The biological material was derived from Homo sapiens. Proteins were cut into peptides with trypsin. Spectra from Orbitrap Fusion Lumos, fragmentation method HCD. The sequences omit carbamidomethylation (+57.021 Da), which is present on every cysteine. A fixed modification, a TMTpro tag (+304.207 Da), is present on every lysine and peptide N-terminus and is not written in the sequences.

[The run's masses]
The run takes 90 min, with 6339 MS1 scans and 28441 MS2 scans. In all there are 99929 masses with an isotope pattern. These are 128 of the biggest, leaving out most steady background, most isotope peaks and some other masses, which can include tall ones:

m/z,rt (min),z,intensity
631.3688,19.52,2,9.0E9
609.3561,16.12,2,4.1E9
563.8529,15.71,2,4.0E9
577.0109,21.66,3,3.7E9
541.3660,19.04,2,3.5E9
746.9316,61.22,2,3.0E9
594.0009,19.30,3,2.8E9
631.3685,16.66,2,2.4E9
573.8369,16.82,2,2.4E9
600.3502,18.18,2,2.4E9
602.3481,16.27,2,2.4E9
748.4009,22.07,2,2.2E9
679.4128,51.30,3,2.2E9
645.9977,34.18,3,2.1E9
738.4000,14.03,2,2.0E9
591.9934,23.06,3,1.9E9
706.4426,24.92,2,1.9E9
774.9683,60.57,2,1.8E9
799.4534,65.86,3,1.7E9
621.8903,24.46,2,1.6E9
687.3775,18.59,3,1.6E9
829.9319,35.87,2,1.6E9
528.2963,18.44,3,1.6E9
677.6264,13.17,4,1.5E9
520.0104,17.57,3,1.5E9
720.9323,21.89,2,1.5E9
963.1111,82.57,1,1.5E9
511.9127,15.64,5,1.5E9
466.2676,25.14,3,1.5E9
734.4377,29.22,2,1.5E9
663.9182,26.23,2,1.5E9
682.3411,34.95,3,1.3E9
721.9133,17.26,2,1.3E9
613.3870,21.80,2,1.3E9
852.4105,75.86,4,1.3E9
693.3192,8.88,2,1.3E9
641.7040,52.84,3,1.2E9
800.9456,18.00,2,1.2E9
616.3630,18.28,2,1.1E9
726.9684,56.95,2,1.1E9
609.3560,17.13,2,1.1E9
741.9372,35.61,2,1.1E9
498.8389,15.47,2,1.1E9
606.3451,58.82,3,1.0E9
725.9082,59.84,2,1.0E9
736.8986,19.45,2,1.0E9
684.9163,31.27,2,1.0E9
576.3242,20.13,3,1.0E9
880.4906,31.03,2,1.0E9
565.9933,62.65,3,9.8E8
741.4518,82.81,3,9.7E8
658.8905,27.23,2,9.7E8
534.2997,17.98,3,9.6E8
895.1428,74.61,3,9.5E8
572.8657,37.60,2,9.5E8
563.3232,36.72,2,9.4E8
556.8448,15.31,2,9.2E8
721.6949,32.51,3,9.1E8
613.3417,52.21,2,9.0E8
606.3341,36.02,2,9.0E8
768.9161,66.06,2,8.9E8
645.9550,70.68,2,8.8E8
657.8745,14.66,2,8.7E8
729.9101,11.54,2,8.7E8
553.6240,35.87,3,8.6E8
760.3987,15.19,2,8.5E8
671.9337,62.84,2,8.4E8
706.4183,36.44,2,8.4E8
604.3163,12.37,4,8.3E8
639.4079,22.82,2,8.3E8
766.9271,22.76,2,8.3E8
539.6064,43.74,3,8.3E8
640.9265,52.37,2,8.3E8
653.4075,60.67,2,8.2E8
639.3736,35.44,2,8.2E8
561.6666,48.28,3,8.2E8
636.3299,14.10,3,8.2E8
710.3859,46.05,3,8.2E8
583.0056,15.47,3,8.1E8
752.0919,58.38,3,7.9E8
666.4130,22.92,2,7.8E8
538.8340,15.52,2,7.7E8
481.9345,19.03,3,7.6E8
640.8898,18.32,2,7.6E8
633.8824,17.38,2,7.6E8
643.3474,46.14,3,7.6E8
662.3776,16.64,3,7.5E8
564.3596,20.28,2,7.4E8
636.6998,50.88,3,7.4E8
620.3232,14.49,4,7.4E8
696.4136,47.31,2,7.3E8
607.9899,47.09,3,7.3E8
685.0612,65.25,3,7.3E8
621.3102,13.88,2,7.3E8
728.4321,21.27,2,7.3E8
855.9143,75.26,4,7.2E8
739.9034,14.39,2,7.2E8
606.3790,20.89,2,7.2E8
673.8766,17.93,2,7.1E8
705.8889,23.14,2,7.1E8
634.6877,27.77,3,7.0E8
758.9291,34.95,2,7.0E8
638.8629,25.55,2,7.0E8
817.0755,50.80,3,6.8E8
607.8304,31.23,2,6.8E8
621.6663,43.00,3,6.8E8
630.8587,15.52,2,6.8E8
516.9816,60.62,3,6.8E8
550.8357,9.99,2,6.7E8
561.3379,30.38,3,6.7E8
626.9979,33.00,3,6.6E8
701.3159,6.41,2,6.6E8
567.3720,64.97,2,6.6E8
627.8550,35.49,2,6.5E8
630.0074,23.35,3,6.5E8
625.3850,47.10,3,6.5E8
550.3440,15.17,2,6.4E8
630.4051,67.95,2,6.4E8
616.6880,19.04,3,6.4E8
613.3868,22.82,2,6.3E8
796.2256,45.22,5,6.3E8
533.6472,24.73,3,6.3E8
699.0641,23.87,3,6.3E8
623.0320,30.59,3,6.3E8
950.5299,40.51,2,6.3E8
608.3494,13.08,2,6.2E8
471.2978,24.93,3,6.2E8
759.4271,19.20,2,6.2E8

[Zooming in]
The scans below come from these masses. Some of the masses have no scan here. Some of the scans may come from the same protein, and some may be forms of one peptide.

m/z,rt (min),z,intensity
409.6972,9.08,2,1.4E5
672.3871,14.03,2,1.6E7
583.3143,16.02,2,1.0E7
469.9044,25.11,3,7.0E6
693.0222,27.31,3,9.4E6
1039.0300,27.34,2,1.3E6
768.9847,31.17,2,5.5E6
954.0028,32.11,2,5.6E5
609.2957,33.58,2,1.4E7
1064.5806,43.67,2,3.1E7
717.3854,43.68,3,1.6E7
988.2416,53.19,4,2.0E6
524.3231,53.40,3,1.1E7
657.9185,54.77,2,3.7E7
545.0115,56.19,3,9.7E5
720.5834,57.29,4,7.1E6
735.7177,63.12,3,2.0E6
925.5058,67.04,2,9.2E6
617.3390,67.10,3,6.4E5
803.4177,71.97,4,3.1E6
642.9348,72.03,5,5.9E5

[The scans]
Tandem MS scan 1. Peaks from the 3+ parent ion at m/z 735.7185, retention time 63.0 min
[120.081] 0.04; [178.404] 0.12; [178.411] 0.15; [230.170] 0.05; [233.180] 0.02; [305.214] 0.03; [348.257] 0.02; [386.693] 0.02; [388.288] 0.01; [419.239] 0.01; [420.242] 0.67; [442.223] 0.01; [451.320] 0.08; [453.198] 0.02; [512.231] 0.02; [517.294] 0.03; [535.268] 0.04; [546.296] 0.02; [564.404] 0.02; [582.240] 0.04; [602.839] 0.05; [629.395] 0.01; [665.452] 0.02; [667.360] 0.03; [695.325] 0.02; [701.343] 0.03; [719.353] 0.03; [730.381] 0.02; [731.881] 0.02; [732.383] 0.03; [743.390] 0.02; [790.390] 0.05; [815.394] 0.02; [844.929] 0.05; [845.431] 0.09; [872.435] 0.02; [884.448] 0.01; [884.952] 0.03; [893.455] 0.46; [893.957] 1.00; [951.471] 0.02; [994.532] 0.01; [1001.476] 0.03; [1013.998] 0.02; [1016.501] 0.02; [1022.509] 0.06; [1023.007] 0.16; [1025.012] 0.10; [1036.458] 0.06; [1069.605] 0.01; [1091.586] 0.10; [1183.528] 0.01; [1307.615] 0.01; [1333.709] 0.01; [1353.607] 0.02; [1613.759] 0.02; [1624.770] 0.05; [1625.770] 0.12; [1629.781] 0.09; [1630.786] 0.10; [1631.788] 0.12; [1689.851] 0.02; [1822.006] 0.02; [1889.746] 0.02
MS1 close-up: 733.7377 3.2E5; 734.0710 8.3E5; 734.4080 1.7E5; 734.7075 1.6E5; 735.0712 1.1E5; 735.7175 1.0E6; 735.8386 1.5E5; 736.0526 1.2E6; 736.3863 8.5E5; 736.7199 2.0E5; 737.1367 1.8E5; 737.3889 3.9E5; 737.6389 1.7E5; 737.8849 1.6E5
Rank 1: no reliable match

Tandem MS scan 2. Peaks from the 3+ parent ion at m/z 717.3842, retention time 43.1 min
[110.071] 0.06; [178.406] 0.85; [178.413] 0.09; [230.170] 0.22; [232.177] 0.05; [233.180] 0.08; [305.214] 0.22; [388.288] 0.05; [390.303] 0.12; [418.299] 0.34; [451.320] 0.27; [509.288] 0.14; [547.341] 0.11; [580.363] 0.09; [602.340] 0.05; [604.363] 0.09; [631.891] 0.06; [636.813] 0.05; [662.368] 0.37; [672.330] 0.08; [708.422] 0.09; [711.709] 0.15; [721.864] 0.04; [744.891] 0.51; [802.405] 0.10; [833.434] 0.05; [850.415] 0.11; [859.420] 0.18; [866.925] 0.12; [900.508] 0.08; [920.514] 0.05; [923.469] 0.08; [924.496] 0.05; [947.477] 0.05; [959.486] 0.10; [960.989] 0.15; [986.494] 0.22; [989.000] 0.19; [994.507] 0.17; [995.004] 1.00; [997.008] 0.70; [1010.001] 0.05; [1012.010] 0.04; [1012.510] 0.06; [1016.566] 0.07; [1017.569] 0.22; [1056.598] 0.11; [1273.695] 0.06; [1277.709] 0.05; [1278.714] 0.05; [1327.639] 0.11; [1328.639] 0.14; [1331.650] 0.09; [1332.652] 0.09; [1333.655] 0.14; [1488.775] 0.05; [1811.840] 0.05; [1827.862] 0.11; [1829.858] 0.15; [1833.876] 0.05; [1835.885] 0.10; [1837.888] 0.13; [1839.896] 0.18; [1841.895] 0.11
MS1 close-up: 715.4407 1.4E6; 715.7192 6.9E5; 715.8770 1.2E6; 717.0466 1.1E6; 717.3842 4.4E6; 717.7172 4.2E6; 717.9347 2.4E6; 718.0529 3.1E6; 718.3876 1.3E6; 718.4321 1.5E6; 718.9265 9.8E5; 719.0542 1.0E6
Rank 1: not identified

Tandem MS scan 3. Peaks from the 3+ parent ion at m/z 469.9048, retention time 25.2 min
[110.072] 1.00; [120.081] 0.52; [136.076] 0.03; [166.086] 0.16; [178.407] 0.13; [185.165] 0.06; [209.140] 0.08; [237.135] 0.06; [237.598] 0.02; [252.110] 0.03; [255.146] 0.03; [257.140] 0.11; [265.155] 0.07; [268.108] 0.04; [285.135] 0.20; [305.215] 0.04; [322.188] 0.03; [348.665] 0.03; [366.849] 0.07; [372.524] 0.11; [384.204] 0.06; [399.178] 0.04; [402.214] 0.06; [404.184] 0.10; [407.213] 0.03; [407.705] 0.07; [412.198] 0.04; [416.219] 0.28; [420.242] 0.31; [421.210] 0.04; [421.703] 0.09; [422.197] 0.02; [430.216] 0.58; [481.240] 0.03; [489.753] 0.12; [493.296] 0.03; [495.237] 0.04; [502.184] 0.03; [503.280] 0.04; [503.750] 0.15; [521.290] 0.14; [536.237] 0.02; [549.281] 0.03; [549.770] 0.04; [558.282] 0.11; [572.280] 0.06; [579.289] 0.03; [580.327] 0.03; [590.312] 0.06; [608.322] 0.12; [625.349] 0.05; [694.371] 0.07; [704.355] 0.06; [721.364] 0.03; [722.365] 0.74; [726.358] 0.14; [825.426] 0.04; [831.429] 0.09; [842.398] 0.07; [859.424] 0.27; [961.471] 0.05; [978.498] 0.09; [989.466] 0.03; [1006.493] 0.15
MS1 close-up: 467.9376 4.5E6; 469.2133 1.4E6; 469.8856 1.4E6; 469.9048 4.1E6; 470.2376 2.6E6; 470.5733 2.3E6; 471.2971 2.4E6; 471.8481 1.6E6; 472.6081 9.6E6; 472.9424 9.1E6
Rank 1: DTSNHFHVF
Reliability: 99%
Protein: Nucleolysin TIAR (TIAL1, Q01085)
Labelled peaks: [(110.072, "immonium H"), (722.365, "b4"), (430.216, "b5++"), (120.081, "immonium F"), (420.242, "b1"), (859.424, "b5"), (285.135, "internal HF"), (166.086, "y1"), (503.750, "b6++"), (1006.493, "b6"), (521.290, "b2"), (608.322, "b3"), (257.140, "internal HF-CO"), (421.703, "b5-NH3++"), (831.429, "a5"), (978.498, "a6"), (209.140, "internal HV-CO"), (842.398, "b5-NH3"), (694.371, "a4"), (265.155, "y2"), (590.312, "b3-H2O"), (237.135, "internal HV"), (402.214, "y3"), (704.355, "b4-H2O"), (572.280, "b7++"), (384.204, "y3-H2O"), (503.280, "b2-H2O"), (305.215, "tag ion"), (421.210, "b5-H2O++"), (399.178, "internal NHF"), (495.237, "b6-NH3++"), (989.466, "b6-NH3"), (493.296, "a2"), (549.281, "y4"), (252.110, "internal NH"), (580.327, "a3"), (536.237, "internal NHFH"), (422.197, "internal HFH")]

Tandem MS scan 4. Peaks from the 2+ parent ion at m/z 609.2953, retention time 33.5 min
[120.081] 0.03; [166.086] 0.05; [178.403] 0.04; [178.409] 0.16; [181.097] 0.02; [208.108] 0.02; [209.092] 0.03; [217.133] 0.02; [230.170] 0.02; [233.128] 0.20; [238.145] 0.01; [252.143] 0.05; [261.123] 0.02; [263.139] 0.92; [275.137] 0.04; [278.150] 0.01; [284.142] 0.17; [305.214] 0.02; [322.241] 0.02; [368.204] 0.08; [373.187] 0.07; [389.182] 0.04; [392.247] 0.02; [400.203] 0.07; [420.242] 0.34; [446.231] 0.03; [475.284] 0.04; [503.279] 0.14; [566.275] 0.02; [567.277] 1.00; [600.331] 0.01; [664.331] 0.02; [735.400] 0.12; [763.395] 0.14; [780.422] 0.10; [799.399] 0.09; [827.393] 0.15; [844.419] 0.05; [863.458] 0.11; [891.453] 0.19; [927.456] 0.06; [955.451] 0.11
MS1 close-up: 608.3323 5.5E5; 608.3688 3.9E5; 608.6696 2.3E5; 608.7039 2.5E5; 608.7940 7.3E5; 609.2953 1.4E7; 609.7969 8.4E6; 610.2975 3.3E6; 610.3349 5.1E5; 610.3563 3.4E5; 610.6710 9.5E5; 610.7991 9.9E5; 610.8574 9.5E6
Rank 1: DM[Oxidation]PYQPF
Reliability: 99%
Protein: Eukaryotic translation initiation factor 3 subunit D (EIF3D, O15371)
Labelled peaks: [(567.277, "b2"), (263.139, "y2"), (420.242, "b1"), (233.128, "internal PY-CO"), (891.453, "b5-CH4SO"), (827.393, "b4"), (503.279, "b2-CH4SO"), (763.395, "b4-CH4SO"), (955.451, "b5"), (799.399, "a4"), (373.187, "y3-H2O"), (927.456, "a5"), (166.086, "y1"), (389.182, "internal PYQ"), (120.081, "immonium F"), (261.123, "internal PY"), (305.214, "tag ion"), (664.331, "b3"), (392.247, "a1"), (600.331, "b3-CH4SO")]

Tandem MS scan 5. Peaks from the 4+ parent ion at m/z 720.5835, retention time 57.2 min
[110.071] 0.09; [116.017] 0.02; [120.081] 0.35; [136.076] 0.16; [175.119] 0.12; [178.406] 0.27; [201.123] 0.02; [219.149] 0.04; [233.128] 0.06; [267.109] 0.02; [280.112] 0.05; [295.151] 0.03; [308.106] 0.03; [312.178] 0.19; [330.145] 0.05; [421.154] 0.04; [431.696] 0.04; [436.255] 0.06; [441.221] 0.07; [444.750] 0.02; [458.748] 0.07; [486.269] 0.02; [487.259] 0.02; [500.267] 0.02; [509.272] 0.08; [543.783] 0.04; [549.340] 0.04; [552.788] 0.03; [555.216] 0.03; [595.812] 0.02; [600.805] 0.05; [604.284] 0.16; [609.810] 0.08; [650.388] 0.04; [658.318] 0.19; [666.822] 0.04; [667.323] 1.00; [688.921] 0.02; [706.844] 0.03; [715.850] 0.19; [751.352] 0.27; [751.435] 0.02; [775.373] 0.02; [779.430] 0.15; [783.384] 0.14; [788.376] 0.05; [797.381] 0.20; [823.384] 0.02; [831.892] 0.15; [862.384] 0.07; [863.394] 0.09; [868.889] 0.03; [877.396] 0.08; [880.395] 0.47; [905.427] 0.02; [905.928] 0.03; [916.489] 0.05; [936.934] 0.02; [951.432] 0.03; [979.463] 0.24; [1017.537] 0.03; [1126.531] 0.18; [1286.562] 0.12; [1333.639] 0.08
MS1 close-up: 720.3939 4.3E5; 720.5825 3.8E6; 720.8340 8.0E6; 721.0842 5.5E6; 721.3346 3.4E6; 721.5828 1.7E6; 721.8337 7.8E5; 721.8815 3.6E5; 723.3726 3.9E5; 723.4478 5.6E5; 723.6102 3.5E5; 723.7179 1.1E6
Rank 1: MITEHTSNDPYCFVEFYEHR
Reliability: 99%
Protein: Nucleolysin TIAR (TIAL1, Q01085)
Labelled peaks: [(667.323, "b9++"), (880.395, "y6"), (120.081, "immonium F"), (751.352, "y5"), (979.463, "y7"), (797.381, "b11++"), (658.318, "b9-H2O++"), (312.178, "y2"), (715.850, "b10++"), (1126.531, "y8"), (604.284, "y4"), (136.076, "immonium Y"), (779.430, "b4"), (175.119, "y1"), (1286.562, "y9"), (110.071, "immonium H"), (509.272, "b6++"), (609.810, "b8++"), (877.396, "b12++"), (1333.639, "b9"), (441.221, "y3"), (862.384, "y6-H2O"), (458.748, "b5++"), (436.255, "b1"), (916.489, "b5"), (280.112, "internal CF-CO"), (788.376, "b11-H2O++"), (600.805, "b8-H2O++"), (431.696, "y6-H2O++"), (549.340, "b2"), (421.154, "internal PYC"), (543.783, "b7-H2O++"), (650.388, "b3"), (706.844, "b10-H2O++"), (295.151, "y2-NH3"), (552.788, "b7++"), (308.106, "internal CF"), (868.889, "b12-NH3++"), (1017.537, "b6"), (500.267, "b6-H2O++"), (267.109, "internal EH"), (751.435, "a4")]

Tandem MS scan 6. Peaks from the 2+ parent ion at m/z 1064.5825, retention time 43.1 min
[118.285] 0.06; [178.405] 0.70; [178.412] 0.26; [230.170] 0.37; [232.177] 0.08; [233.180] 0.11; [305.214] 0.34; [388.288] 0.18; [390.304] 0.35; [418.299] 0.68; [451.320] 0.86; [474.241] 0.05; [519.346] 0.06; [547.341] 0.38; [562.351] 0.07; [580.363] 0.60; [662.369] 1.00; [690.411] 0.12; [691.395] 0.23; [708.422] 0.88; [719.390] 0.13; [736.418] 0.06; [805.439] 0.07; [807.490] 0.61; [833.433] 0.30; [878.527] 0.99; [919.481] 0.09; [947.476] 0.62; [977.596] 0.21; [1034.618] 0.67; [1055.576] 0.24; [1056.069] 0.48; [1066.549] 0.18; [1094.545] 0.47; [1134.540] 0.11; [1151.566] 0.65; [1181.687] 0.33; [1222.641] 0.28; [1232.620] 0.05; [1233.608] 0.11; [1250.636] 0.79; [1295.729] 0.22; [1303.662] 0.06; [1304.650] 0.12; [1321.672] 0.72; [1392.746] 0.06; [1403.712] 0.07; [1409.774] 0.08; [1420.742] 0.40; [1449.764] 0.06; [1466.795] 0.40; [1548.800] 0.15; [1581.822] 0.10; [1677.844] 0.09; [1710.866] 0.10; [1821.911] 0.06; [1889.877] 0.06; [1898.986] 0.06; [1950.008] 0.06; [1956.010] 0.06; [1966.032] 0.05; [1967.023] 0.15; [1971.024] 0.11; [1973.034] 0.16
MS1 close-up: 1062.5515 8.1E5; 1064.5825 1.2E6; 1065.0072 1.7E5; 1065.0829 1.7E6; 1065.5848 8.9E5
Rank 1: IEDGNNFGVAVQEK
Reliability: 99%
Protein: Proteasome activator complex subunit 1 (PSME1, Q06323)
Labelled peaks: [(662.369, "b3"), (878.527, "y5"), (708.422, "y3"), (451.320, "y1"), (1250.636, "b9"), (1321.672, "b10"), (418.299, "b1"), (1034.618, "y7"), (1151.566, "b8"), (947.476, "b6"), (807.490, "y4"), (580.363, "y2"), (1056.069, "p-NH3++"), (1094.545, "b7"), (1466.795, "y11"), (1420.742, "b11"), (547.341, "b2"), (390.304, "a1"), (305.214, "tag ion"), (1181.687, "y8"), (833.433, "b5"), (1222.641, "a9"), (1055.576, "p-H2O++"), (691.395, "y3-NH3"), (1295.729, "y9"), (977.596, "y6"), (1066.549, "a7"), (1548.800, "b12"), (719.390, "b4"), (1304.650, "b10-NH3"), (690.411, "y3-H2O"), (1134.540, "b8-NH3"), (1233.608, "b9-NH3"), (1581.822, "y12"), (1710.866, "y13"), (1677.844, "b13"), (919.481, "a6"), (1409.774, "y10"), (562.351, "y2-H2O"), (805.439, "a5"), (1403.712, "b11-NH3"), (519.346, "a2"), (1449.764, "y11-NH3"), (1303.662, "b10-H2O"), (1392.746, "y10-NH3"), (1232.620, "b9-H2O")]

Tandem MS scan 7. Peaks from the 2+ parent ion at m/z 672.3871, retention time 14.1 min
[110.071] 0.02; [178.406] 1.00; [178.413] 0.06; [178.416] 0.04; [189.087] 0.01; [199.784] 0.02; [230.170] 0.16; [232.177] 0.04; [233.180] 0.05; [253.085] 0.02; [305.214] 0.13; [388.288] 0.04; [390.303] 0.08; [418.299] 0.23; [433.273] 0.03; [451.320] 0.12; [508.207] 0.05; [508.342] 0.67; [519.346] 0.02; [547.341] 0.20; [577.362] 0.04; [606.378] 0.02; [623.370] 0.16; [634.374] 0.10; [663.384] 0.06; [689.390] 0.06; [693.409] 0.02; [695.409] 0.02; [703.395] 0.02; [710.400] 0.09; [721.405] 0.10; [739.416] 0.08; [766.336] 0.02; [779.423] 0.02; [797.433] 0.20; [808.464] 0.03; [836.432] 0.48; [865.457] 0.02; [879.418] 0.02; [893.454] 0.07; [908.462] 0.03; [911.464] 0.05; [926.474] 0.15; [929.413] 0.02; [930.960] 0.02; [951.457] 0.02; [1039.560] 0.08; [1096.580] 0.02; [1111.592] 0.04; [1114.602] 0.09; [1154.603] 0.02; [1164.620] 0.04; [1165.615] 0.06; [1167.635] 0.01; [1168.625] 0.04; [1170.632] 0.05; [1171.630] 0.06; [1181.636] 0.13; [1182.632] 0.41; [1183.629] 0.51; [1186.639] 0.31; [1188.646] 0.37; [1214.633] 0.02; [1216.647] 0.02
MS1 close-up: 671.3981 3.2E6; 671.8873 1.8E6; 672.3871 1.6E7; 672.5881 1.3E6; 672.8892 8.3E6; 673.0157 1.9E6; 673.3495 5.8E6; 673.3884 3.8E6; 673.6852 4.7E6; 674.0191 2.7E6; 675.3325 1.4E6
Rank 1: LTDSDGK
Reliability: 99%
Protein: Consortin (CNST, Q6PJW8)
Labelled peaks: [(508.342, "y2"), (836.432, "b5"), (418.299, "b1"), (623.370, "y3"), (926.474, "y6"), (305.214, "tag ion"), (451.320, "y1"), (721.405, "b4"), (634.374, "b3"), (710.400, "y4"), (390.303, "a1"), (893.454, "b6"), (663.384, "p-H2O++"), (908.462, "y6-H2O"), (519.346, "b2"), (693.409, "a4"), (703.395, "b4-H2O"), (865.457, "a6"), (606.378, "a3")]

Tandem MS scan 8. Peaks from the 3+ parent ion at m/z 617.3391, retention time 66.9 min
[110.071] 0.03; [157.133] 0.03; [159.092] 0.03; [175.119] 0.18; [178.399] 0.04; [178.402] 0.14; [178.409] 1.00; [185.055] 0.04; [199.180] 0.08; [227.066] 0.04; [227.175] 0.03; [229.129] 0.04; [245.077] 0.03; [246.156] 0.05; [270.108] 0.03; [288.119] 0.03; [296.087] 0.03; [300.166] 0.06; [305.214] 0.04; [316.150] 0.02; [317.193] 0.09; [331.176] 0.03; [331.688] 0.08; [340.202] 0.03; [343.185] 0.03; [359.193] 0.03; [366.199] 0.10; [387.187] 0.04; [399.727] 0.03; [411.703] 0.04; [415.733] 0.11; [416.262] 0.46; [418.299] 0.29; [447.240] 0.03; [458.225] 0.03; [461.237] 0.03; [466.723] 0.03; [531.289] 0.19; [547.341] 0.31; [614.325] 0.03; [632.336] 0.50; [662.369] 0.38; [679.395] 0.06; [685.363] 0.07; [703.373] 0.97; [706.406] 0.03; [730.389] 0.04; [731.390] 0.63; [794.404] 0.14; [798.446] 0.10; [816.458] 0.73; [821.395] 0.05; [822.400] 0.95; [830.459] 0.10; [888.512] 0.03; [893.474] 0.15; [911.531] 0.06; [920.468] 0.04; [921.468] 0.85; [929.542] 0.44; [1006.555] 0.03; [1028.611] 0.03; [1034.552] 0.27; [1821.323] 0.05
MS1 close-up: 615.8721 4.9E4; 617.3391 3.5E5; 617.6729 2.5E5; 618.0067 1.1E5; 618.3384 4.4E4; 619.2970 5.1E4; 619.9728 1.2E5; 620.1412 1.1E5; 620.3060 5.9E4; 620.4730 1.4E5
Rank 1: LEDCVLLATDVAAR
Reliability: 99%
Protein: ATP-dependent RNA helicase DDX24 (DDX24, Q9GZR7)
Labelled peaks: [(703.373, "y7"), (822.400, "b4"), (921.468, "b5"), (816.458, "y8"), (632.336, "y6"), (416.262, "y4"), (929.542, "y9"), (662.369, "b3"), (547.341, "b2"), (418.299, "b1"), (1034.552, "b6"), (531.289, "y5"), (175.119, "y1"), (893.474, "a5"), (794.404, "a4"), (798.446, "y8-H2O"), (317.193, "y3"), (199.180, "internal LL-CO"), (685.363, "y7-H2O"), (300.166, "y3-NH3"), (911.531, "y9-H2O"), (246.156, "y2"), (227.066, "internal ED-H2O"), (305.214, "tag ion"), (387.187, "internal ATDV"), (229.129, "y2-NH3"), (399.727, "y8-H2O++"), (343.185, "y7-H2O++"), (1028.611, "y10"), (288.119, "internal ATD"), (270.108, "internal ATD-H2O"), (227.175, "internal LL"), (245.077, "internal ED"), (614.325, "y6-H2O"), (1006.555, "a6"), (316.150, "internal TDV")]

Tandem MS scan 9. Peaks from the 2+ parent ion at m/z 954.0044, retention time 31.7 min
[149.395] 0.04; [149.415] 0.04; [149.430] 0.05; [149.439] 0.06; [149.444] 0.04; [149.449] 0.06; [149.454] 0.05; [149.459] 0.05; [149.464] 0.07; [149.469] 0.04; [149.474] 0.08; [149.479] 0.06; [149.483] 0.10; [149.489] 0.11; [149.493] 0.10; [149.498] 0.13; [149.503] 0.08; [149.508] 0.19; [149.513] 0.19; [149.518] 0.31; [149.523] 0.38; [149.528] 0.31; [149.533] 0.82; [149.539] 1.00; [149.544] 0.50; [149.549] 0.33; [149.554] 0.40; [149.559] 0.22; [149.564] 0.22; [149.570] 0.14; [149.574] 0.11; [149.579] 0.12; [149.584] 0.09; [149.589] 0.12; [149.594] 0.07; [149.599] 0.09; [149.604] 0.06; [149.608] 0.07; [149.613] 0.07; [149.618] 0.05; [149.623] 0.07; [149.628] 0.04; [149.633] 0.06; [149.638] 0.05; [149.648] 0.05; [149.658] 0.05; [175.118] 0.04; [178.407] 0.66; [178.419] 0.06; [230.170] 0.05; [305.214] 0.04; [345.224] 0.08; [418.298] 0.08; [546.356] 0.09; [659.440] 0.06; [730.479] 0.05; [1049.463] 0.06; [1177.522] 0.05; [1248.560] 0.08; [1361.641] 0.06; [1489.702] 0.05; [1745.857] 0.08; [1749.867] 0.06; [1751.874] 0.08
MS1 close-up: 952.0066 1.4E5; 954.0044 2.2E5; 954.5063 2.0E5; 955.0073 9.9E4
Rank 1: LQLAQTEACQDVAR
Reliability: 90%
Protein: Consortin (CNST, Q6PJW8)
Labelled peaks: [(546.356, "b2"), (1248.560, "y11"), (345.224, "y3"), (418.298, "b1"), (1361.641, "y12"), (659.440, "b3"), (1049.463, "y9"), (1489.702, "y13"), (730.479, "b4"), (1177.522, "y10"), (305.214, "tag ion"), (175.118, "y1")]

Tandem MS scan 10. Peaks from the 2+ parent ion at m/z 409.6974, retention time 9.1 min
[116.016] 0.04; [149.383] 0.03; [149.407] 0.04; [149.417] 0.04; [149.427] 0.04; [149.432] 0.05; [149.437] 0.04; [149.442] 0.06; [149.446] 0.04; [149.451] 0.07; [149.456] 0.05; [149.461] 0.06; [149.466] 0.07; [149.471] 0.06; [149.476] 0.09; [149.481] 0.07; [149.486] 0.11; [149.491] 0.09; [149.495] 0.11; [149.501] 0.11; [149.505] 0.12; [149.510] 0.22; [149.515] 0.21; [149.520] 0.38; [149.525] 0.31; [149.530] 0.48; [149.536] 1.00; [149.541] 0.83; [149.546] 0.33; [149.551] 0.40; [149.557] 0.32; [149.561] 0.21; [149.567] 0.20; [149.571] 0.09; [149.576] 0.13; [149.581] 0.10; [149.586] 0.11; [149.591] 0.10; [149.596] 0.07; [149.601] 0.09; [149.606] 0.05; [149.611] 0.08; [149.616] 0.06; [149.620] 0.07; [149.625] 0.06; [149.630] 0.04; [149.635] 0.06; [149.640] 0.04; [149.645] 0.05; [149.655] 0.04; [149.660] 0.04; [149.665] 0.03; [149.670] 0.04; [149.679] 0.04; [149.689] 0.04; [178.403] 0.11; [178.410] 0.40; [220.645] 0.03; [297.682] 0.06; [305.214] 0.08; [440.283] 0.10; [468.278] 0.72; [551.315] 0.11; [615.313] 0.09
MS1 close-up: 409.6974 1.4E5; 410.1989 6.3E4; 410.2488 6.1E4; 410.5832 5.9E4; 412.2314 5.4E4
Rank 1: unknown

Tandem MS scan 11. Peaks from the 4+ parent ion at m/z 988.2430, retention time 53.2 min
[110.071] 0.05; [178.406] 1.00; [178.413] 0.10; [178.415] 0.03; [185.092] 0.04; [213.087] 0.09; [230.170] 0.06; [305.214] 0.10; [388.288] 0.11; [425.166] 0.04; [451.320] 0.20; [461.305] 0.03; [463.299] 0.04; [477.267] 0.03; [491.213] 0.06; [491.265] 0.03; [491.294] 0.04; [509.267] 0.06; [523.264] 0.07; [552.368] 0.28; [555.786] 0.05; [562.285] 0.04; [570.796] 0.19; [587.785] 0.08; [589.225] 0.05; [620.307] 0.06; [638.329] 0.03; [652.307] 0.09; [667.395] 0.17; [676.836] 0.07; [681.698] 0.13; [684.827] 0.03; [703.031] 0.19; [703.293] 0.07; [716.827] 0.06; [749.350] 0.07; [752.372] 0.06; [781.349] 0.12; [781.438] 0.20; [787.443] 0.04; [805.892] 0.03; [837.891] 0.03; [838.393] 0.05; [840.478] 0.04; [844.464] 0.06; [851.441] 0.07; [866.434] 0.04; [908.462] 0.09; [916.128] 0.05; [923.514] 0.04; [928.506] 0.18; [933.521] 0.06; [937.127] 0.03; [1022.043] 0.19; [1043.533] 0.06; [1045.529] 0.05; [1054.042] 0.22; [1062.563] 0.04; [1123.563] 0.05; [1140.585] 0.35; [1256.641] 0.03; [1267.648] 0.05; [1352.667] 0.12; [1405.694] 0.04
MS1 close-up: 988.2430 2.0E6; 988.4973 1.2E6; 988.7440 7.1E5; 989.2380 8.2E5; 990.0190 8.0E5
Rank 1: WM[Oxidation]NVGHEEEELKPYTEPDPDFNDTK with an M+1 precursor
Reliability: 98%
Protein: Serine/threonine-protein kinase MARK1 (MARK1, Q9P0L2)
Labelled peaks: [(1140.585, "y7"), (552.368, "y2"), (1054.042, "b12++"), (781.438, "y4"), (451.320, "y1"), (703.031, "b12+++"), (570.796, "y7++"), (928.506, "y5"), (667.395, "y3"), (1352.667, "y9"), (781.349, "b10++"), (305.214, "tag ion"), (908.462, "b5"), (213.087, "internal PD"), (652.307, "b8++"), (587.785, "b7++"), (523.264, "b6++"), (676.836, "y9++"), (703.293, "internal PYTEPD"), (851.441, "b4"), (491.213, "internal PYTE"), (716.827, "b9++"), (1043.533, "y6"), (844.464, "b5-CH4SO"), (752.372, "b3"), (838.393, "b11++ M+1"), (110.071, "immonium H"), (589.225, "internal PDFND"), (1045.529, "b6"), (1123.563, "y7-NH3"), (463.299, "a1"), (185.092, "internal PD-CO"), (491.294, "b1"), (562.285, "y7-NH3++"), (787.443, "b4-CH4SO"), (866.434, "b16+++"), (425.166, "internal PDPD"), (837.891, "b11++"), (937.127, "b18+++"), (638.329, "b2")]

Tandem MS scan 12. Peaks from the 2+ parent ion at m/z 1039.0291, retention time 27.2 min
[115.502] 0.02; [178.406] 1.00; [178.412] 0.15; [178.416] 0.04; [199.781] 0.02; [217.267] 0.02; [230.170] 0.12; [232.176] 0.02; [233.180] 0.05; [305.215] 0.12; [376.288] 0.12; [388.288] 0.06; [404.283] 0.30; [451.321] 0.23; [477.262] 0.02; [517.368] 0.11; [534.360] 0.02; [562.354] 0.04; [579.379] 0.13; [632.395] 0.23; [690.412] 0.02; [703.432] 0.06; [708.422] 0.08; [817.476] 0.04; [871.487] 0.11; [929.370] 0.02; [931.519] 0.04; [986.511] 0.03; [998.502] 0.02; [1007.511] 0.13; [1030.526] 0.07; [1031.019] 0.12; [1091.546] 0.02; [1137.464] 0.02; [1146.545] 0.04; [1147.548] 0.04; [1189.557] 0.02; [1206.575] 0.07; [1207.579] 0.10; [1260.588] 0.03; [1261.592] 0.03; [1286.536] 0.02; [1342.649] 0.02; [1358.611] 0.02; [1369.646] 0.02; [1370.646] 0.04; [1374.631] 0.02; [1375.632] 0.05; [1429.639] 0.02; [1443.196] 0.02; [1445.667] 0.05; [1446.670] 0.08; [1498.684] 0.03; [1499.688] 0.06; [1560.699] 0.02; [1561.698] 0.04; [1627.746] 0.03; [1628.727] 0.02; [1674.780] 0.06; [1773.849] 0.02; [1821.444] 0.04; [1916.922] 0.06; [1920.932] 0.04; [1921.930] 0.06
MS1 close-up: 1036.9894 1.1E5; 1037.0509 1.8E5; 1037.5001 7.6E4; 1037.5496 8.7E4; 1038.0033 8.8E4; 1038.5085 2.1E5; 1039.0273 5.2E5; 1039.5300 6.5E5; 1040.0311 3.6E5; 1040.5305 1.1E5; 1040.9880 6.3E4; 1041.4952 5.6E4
Rank 1: VLDANNCDYEQK
Reliability: 99%
Protein: Serine/threonine-protein kinase MARK1 (MARK1, Q9P0L2)
Labelled peaks: [(404.283, "b1"), (632.395, "b3"), (451.321, "y1"), (579.379, "y2"), (376.288, "a1"), (1031.019, "p-NH3++ M+1"), (305.215, "tag ion"), (871.487, "y4"), (517.368, "b2"), (1207.579, "b8 M+1"), (708.422, "y3"), (1446.670, "y9 M+1"), (1206.575, "b8"), (1030.526, "p-NH3++"), (703.432, "b4"), (1445.667, "y9"), (817.476, "b5"), (1147.548, "y6 M+1"), (562.354, "y2-NH3"), (1146.545, "y6"), (931.519, "b6"), (1498.684, "b10"), (1261.592, "y7 M+1"), (986.511, "y5"), (1260.588, "y7"), (1189.557, "b8-NH3"), (690.412, "y3-H2O"), (1374.631, "y8"), (1560.699, "y10"), (1091.546, "b7"), (1369.646, "b9")]

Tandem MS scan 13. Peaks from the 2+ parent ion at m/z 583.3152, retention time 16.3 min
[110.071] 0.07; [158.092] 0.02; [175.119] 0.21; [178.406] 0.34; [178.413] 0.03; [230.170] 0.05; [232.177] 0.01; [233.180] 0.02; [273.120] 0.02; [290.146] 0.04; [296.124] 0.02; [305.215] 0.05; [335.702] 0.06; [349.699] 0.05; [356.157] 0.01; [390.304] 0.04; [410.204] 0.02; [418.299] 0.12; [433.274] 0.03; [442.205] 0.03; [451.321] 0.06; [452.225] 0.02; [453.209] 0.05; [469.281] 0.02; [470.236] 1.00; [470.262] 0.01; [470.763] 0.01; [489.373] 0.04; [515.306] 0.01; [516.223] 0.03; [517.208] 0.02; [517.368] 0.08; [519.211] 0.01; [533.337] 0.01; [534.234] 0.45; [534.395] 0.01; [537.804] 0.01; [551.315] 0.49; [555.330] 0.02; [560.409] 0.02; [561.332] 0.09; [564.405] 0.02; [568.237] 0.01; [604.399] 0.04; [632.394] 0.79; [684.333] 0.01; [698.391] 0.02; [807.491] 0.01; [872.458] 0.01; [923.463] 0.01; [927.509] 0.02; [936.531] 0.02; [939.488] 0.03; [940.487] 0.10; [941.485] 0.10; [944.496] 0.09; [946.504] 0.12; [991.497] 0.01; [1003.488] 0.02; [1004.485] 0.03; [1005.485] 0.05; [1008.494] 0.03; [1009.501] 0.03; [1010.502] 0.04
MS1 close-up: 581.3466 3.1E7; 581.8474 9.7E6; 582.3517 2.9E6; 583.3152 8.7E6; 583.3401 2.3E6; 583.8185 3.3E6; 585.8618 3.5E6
Rank 1: LVDPM[Oxidation]DR
Reliability: 98%
Protein: Amyloid beta precursor protein binding family B member 2 (APBB2, Q92870) (or a close relative)
Labelled peaks: [(470.236, "y4-CH4SO"), (632.394, "b3"), (551.315, "p-CH4SO++"), (534.234, "y4"), (175.119, "y1"), (418.299, "b1"), (517.368, "b2"), (305.215, "tag ion"), (290.146, "y2"), (390.304, "a1"), (489.373, "a2"), (604.399, "a3"), (516.223, "y4-H2O"), (927.509, "b6-CH4SO"), (273.120, "y2-NH3"), (158.092, "y1-NH3"), (517.208, "y4-NH3"), (684.333, "y6-CH4SO")]

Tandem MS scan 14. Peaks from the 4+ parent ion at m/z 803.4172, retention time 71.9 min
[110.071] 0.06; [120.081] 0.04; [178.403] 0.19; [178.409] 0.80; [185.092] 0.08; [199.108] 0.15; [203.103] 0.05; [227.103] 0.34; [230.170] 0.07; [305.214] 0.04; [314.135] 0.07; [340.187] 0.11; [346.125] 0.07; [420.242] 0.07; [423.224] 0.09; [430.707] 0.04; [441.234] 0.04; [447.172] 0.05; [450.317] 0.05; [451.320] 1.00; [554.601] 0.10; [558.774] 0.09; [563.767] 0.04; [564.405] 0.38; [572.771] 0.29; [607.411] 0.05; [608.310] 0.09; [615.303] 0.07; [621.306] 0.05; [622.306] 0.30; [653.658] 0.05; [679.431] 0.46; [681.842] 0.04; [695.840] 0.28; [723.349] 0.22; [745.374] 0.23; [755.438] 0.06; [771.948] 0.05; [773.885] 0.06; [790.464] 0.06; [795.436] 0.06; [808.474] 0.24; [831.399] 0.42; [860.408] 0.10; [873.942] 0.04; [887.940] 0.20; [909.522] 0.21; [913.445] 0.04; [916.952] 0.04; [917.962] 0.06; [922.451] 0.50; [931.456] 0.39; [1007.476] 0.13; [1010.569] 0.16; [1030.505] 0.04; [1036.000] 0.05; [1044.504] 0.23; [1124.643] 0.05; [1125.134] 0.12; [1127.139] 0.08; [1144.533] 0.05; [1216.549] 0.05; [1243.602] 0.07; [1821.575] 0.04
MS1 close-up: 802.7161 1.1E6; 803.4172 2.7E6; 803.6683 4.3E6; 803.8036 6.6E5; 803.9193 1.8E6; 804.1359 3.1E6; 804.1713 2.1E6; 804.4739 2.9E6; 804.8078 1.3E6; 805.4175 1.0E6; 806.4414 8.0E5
Rank 1: DTSN[Deamidated]HFHVFVGDLSPEITTEDIK
Reliability: 95%
Protein: Nucleolysin TIAR (TIAL1, Q01085)
Labelled peaks: [(451.320, "y1"), (922.451, "b14-H2O++"), (679.431, "y3"), (831.399, "b12++"), (931.456, "b14++"), (564.405, "y2"), (227.103, "internal PE"), (622.306, "b8++"), (572.771, "b7++"), (695.840, "b9++"), (808.474, "y4"), (745.374, "b10++"), (1044.504, "b16++"), (723.349, "b4"), (909.522, "y5"), (887.940, "b13++"), (1010.569, "y6"), (199.108, "internal PE-CO"), (1007.476, "b6"), (340.187, "internal PEI"), (554.601, "b12+++"), (860.408, "b5"), (185.092, "internal SP"), (1243.602, "b8"), (346.125, "internal TED"), (420.242, "b1"), (314.135, "internal SPE"), (773.885, "b11++"), (110.071, "immonium H"), (790.464, "y4-H2O"), (203.103, "internal TT"), (653.658, "b15+++"), (1144.533, "b7"), (1036.000, "b16-NH3++"), (447.172, "internal TTED"), (621.306, "b14+++"), (563.767, "b7-H2O++"), (120.081, "immonium F"), (441.234, "internal PEIT"), (430.707, "b5++"), (305.214, "tag ion")]

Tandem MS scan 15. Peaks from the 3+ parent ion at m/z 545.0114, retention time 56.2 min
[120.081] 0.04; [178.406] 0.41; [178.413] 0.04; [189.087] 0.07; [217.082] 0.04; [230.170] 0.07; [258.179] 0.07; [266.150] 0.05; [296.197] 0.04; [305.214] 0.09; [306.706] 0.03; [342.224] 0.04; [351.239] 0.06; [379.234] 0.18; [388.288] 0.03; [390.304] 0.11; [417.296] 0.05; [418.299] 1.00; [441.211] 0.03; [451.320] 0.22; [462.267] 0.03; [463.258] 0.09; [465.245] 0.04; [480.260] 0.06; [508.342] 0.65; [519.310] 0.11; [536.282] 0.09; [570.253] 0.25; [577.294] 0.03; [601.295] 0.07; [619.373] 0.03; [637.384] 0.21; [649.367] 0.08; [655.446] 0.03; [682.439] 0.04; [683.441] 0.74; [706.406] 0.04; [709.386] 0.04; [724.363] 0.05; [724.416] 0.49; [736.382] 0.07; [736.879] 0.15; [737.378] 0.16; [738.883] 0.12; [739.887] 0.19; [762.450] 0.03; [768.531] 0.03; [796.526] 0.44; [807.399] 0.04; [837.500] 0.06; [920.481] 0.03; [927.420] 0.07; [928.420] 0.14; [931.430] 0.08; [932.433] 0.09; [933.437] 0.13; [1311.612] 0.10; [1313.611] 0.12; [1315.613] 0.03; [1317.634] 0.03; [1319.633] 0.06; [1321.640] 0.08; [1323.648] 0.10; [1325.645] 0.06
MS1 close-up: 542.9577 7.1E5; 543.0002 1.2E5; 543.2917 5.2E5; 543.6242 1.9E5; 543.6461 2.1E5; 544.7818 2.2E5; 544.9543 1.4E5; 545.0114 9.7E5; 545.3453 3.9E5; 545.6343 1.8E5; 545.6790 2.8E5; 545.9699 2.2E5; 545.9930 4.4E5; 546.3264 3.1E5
Rank 1: IPPALISEGK
Reliability: 99%
Protein: Consortin (CNST, Q6PJW8)
Labelled peaks: [(418.299, "b1"), (683.441, "b4"), (508.342, "y2"), (724.416, "y4"), (796.526, "b5"), (451.320, "y1"), (637.384, "y3"), (379.234, "internal PPAL"), (390.304, "a1"), (305.214, "tag ion"), (189.087, "internal SE-CO"), (837.500, "y5"), (266.150, "internal PPA"), (217.082, "internal SE"), (706.406, "y4-H2O"), (768.531, "a5"), (655.446, "a4"), (619.373, "y3-H2O")]

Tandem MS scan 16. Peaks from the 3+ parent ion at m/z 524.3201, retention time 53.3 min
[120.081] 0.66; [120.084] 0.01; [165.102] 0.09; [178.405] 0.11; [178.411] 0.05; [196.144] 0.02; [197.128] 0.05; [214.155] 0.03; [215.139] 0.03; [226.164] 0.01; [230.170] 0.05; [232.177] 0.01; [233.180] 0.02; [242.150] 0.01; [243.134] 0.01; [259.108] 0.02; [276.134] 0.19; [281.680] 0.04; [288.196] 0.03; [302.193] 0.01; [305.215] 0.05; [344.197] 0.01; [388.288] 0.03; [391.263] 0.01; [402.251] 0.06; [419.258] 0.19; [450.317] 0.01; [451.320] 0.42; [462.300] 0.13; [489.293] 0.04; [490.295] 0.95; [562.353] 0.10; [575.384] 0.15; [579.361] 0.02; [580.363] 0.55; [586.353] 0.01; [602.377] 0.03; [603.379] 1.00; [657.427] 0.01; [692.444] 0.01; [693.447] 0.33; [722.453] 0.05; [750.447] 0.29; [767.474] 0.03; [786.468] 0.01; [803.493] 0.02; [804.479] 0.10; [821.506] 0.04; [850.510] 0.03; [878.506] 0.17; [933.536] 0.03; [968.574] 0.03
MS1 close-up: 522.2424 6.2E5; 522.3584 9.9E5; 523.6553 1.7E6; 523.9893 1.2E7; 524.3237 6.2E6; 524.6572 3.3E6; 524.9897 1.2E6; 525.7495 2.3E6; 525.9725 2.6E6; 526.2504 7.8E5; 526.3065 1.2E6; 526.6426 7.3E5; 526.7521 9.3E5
Rank 1: NAIFQLEK
Reliability: 99%
Protein: Ubiquitin-like modifier-activating enzyme 6 (UBA6, A0AVT1)
Labelled peaks: [(603.379, "b3"), (490.295, "b2"), (120.081, "immonium F"), (580.363, "y2"), (451.320, "y1"), (693.447, "y3"), (750.447, "b4"), (419.258, "b1"), (276.134, "internal FQ"), (878.506, "b5"), (575.384, "a3"), (462.300, "a2"), (804.479, "y4-NH3"), (562.353, "y2-H2O"), (402.251, "y4-H2O++"), (305.215, "tag ion"), (722.453, "a4"), (821.506, "y4"), (281.680, "y2-H2O++"), (215.139, "internal LE-CO"), (850.510, "a5"), (968.574, "y5"), (214.155, "internal QL-CO"), (803.493, "y4-H2O"), (243.134, "internal LE"), (586.353, "b3-NH3"), (242.150, "internal QL"), (391.263, "a1"), (226.164, "y1++")]

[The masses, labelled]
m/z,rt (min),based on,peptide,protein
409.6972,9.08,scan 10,not assigned,-
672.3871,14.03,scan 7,LTDSDGK,CNST
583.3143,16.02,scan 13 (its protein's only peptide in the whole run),LVDPM[Oxidation]DR,APBB2 (or a close relative) (rests on one peptide)
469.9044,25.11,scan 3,DTSNHFHVF,TIAL1
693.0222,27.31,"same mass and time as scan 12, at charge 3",VLDANNCDYEQK,MARK1
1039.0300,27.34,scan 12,VLDANNCDYEQK,MARK1
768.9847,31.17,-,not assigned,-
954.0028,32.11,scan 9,LQLAQTEACQDVAR,CNST
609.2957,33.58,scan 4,DM[Oxidation]PYQPF,EIF3D
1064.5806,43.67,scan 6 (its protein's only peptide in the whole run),IEDGNNFGVAVQEK,PSME1 (rests on one peptide)
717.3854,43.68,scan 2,not assigned,-
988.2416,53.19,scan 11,WM[Oxidation]NVGHEEEELKPYTEPDPDFNDTK with an M+1 precursor,MARK1
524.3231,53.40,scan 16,NAIFQLEK,UBA6
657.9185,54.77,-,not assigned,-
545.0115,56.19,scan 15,IPPALISEGK,CNST
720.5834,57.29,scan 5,MITEHTSNDPYCFVEFYEHR,TIAL1
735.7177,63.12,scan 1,not assigned,-
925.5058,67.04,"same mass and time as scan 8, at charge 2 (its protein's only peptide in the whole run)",LEDCVLLATDVAAR,DDX24 (rests on one peptide)
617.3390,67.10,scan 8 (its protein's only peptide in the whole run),LEDCVLLATDVAAR,DDX24 (rests on one peptide)
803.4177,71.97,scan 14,DTSN[Deamidated]HFHVFVGDLSPEITTEDIK,TIAL1
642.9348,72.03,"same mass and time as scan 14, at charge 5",DTSN[Deamidated]HFHVFVGDLSPEITTEDIK,TIAL1

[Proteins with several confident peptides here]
- Scans 3, 5 and 14: 3 peptides of Nucleolysin TIAR (TIAL1, Q01085). These scans cover residues 40-59 and 92-114 of its 375 residues.
- Scans 7, 9 and 15: 3 peptides of Consortin (CNST, Q6PJW8). These scans cover residues 400-413, 442-451 and 489-495 of its 725 residues.
- Scans 11 and 12: 2 peptides of Serine/threonine-protein kinase MARK1 (MARK1, Q9P0L2). These scans cover residues 310-334 and 724-735 of its 795 residues.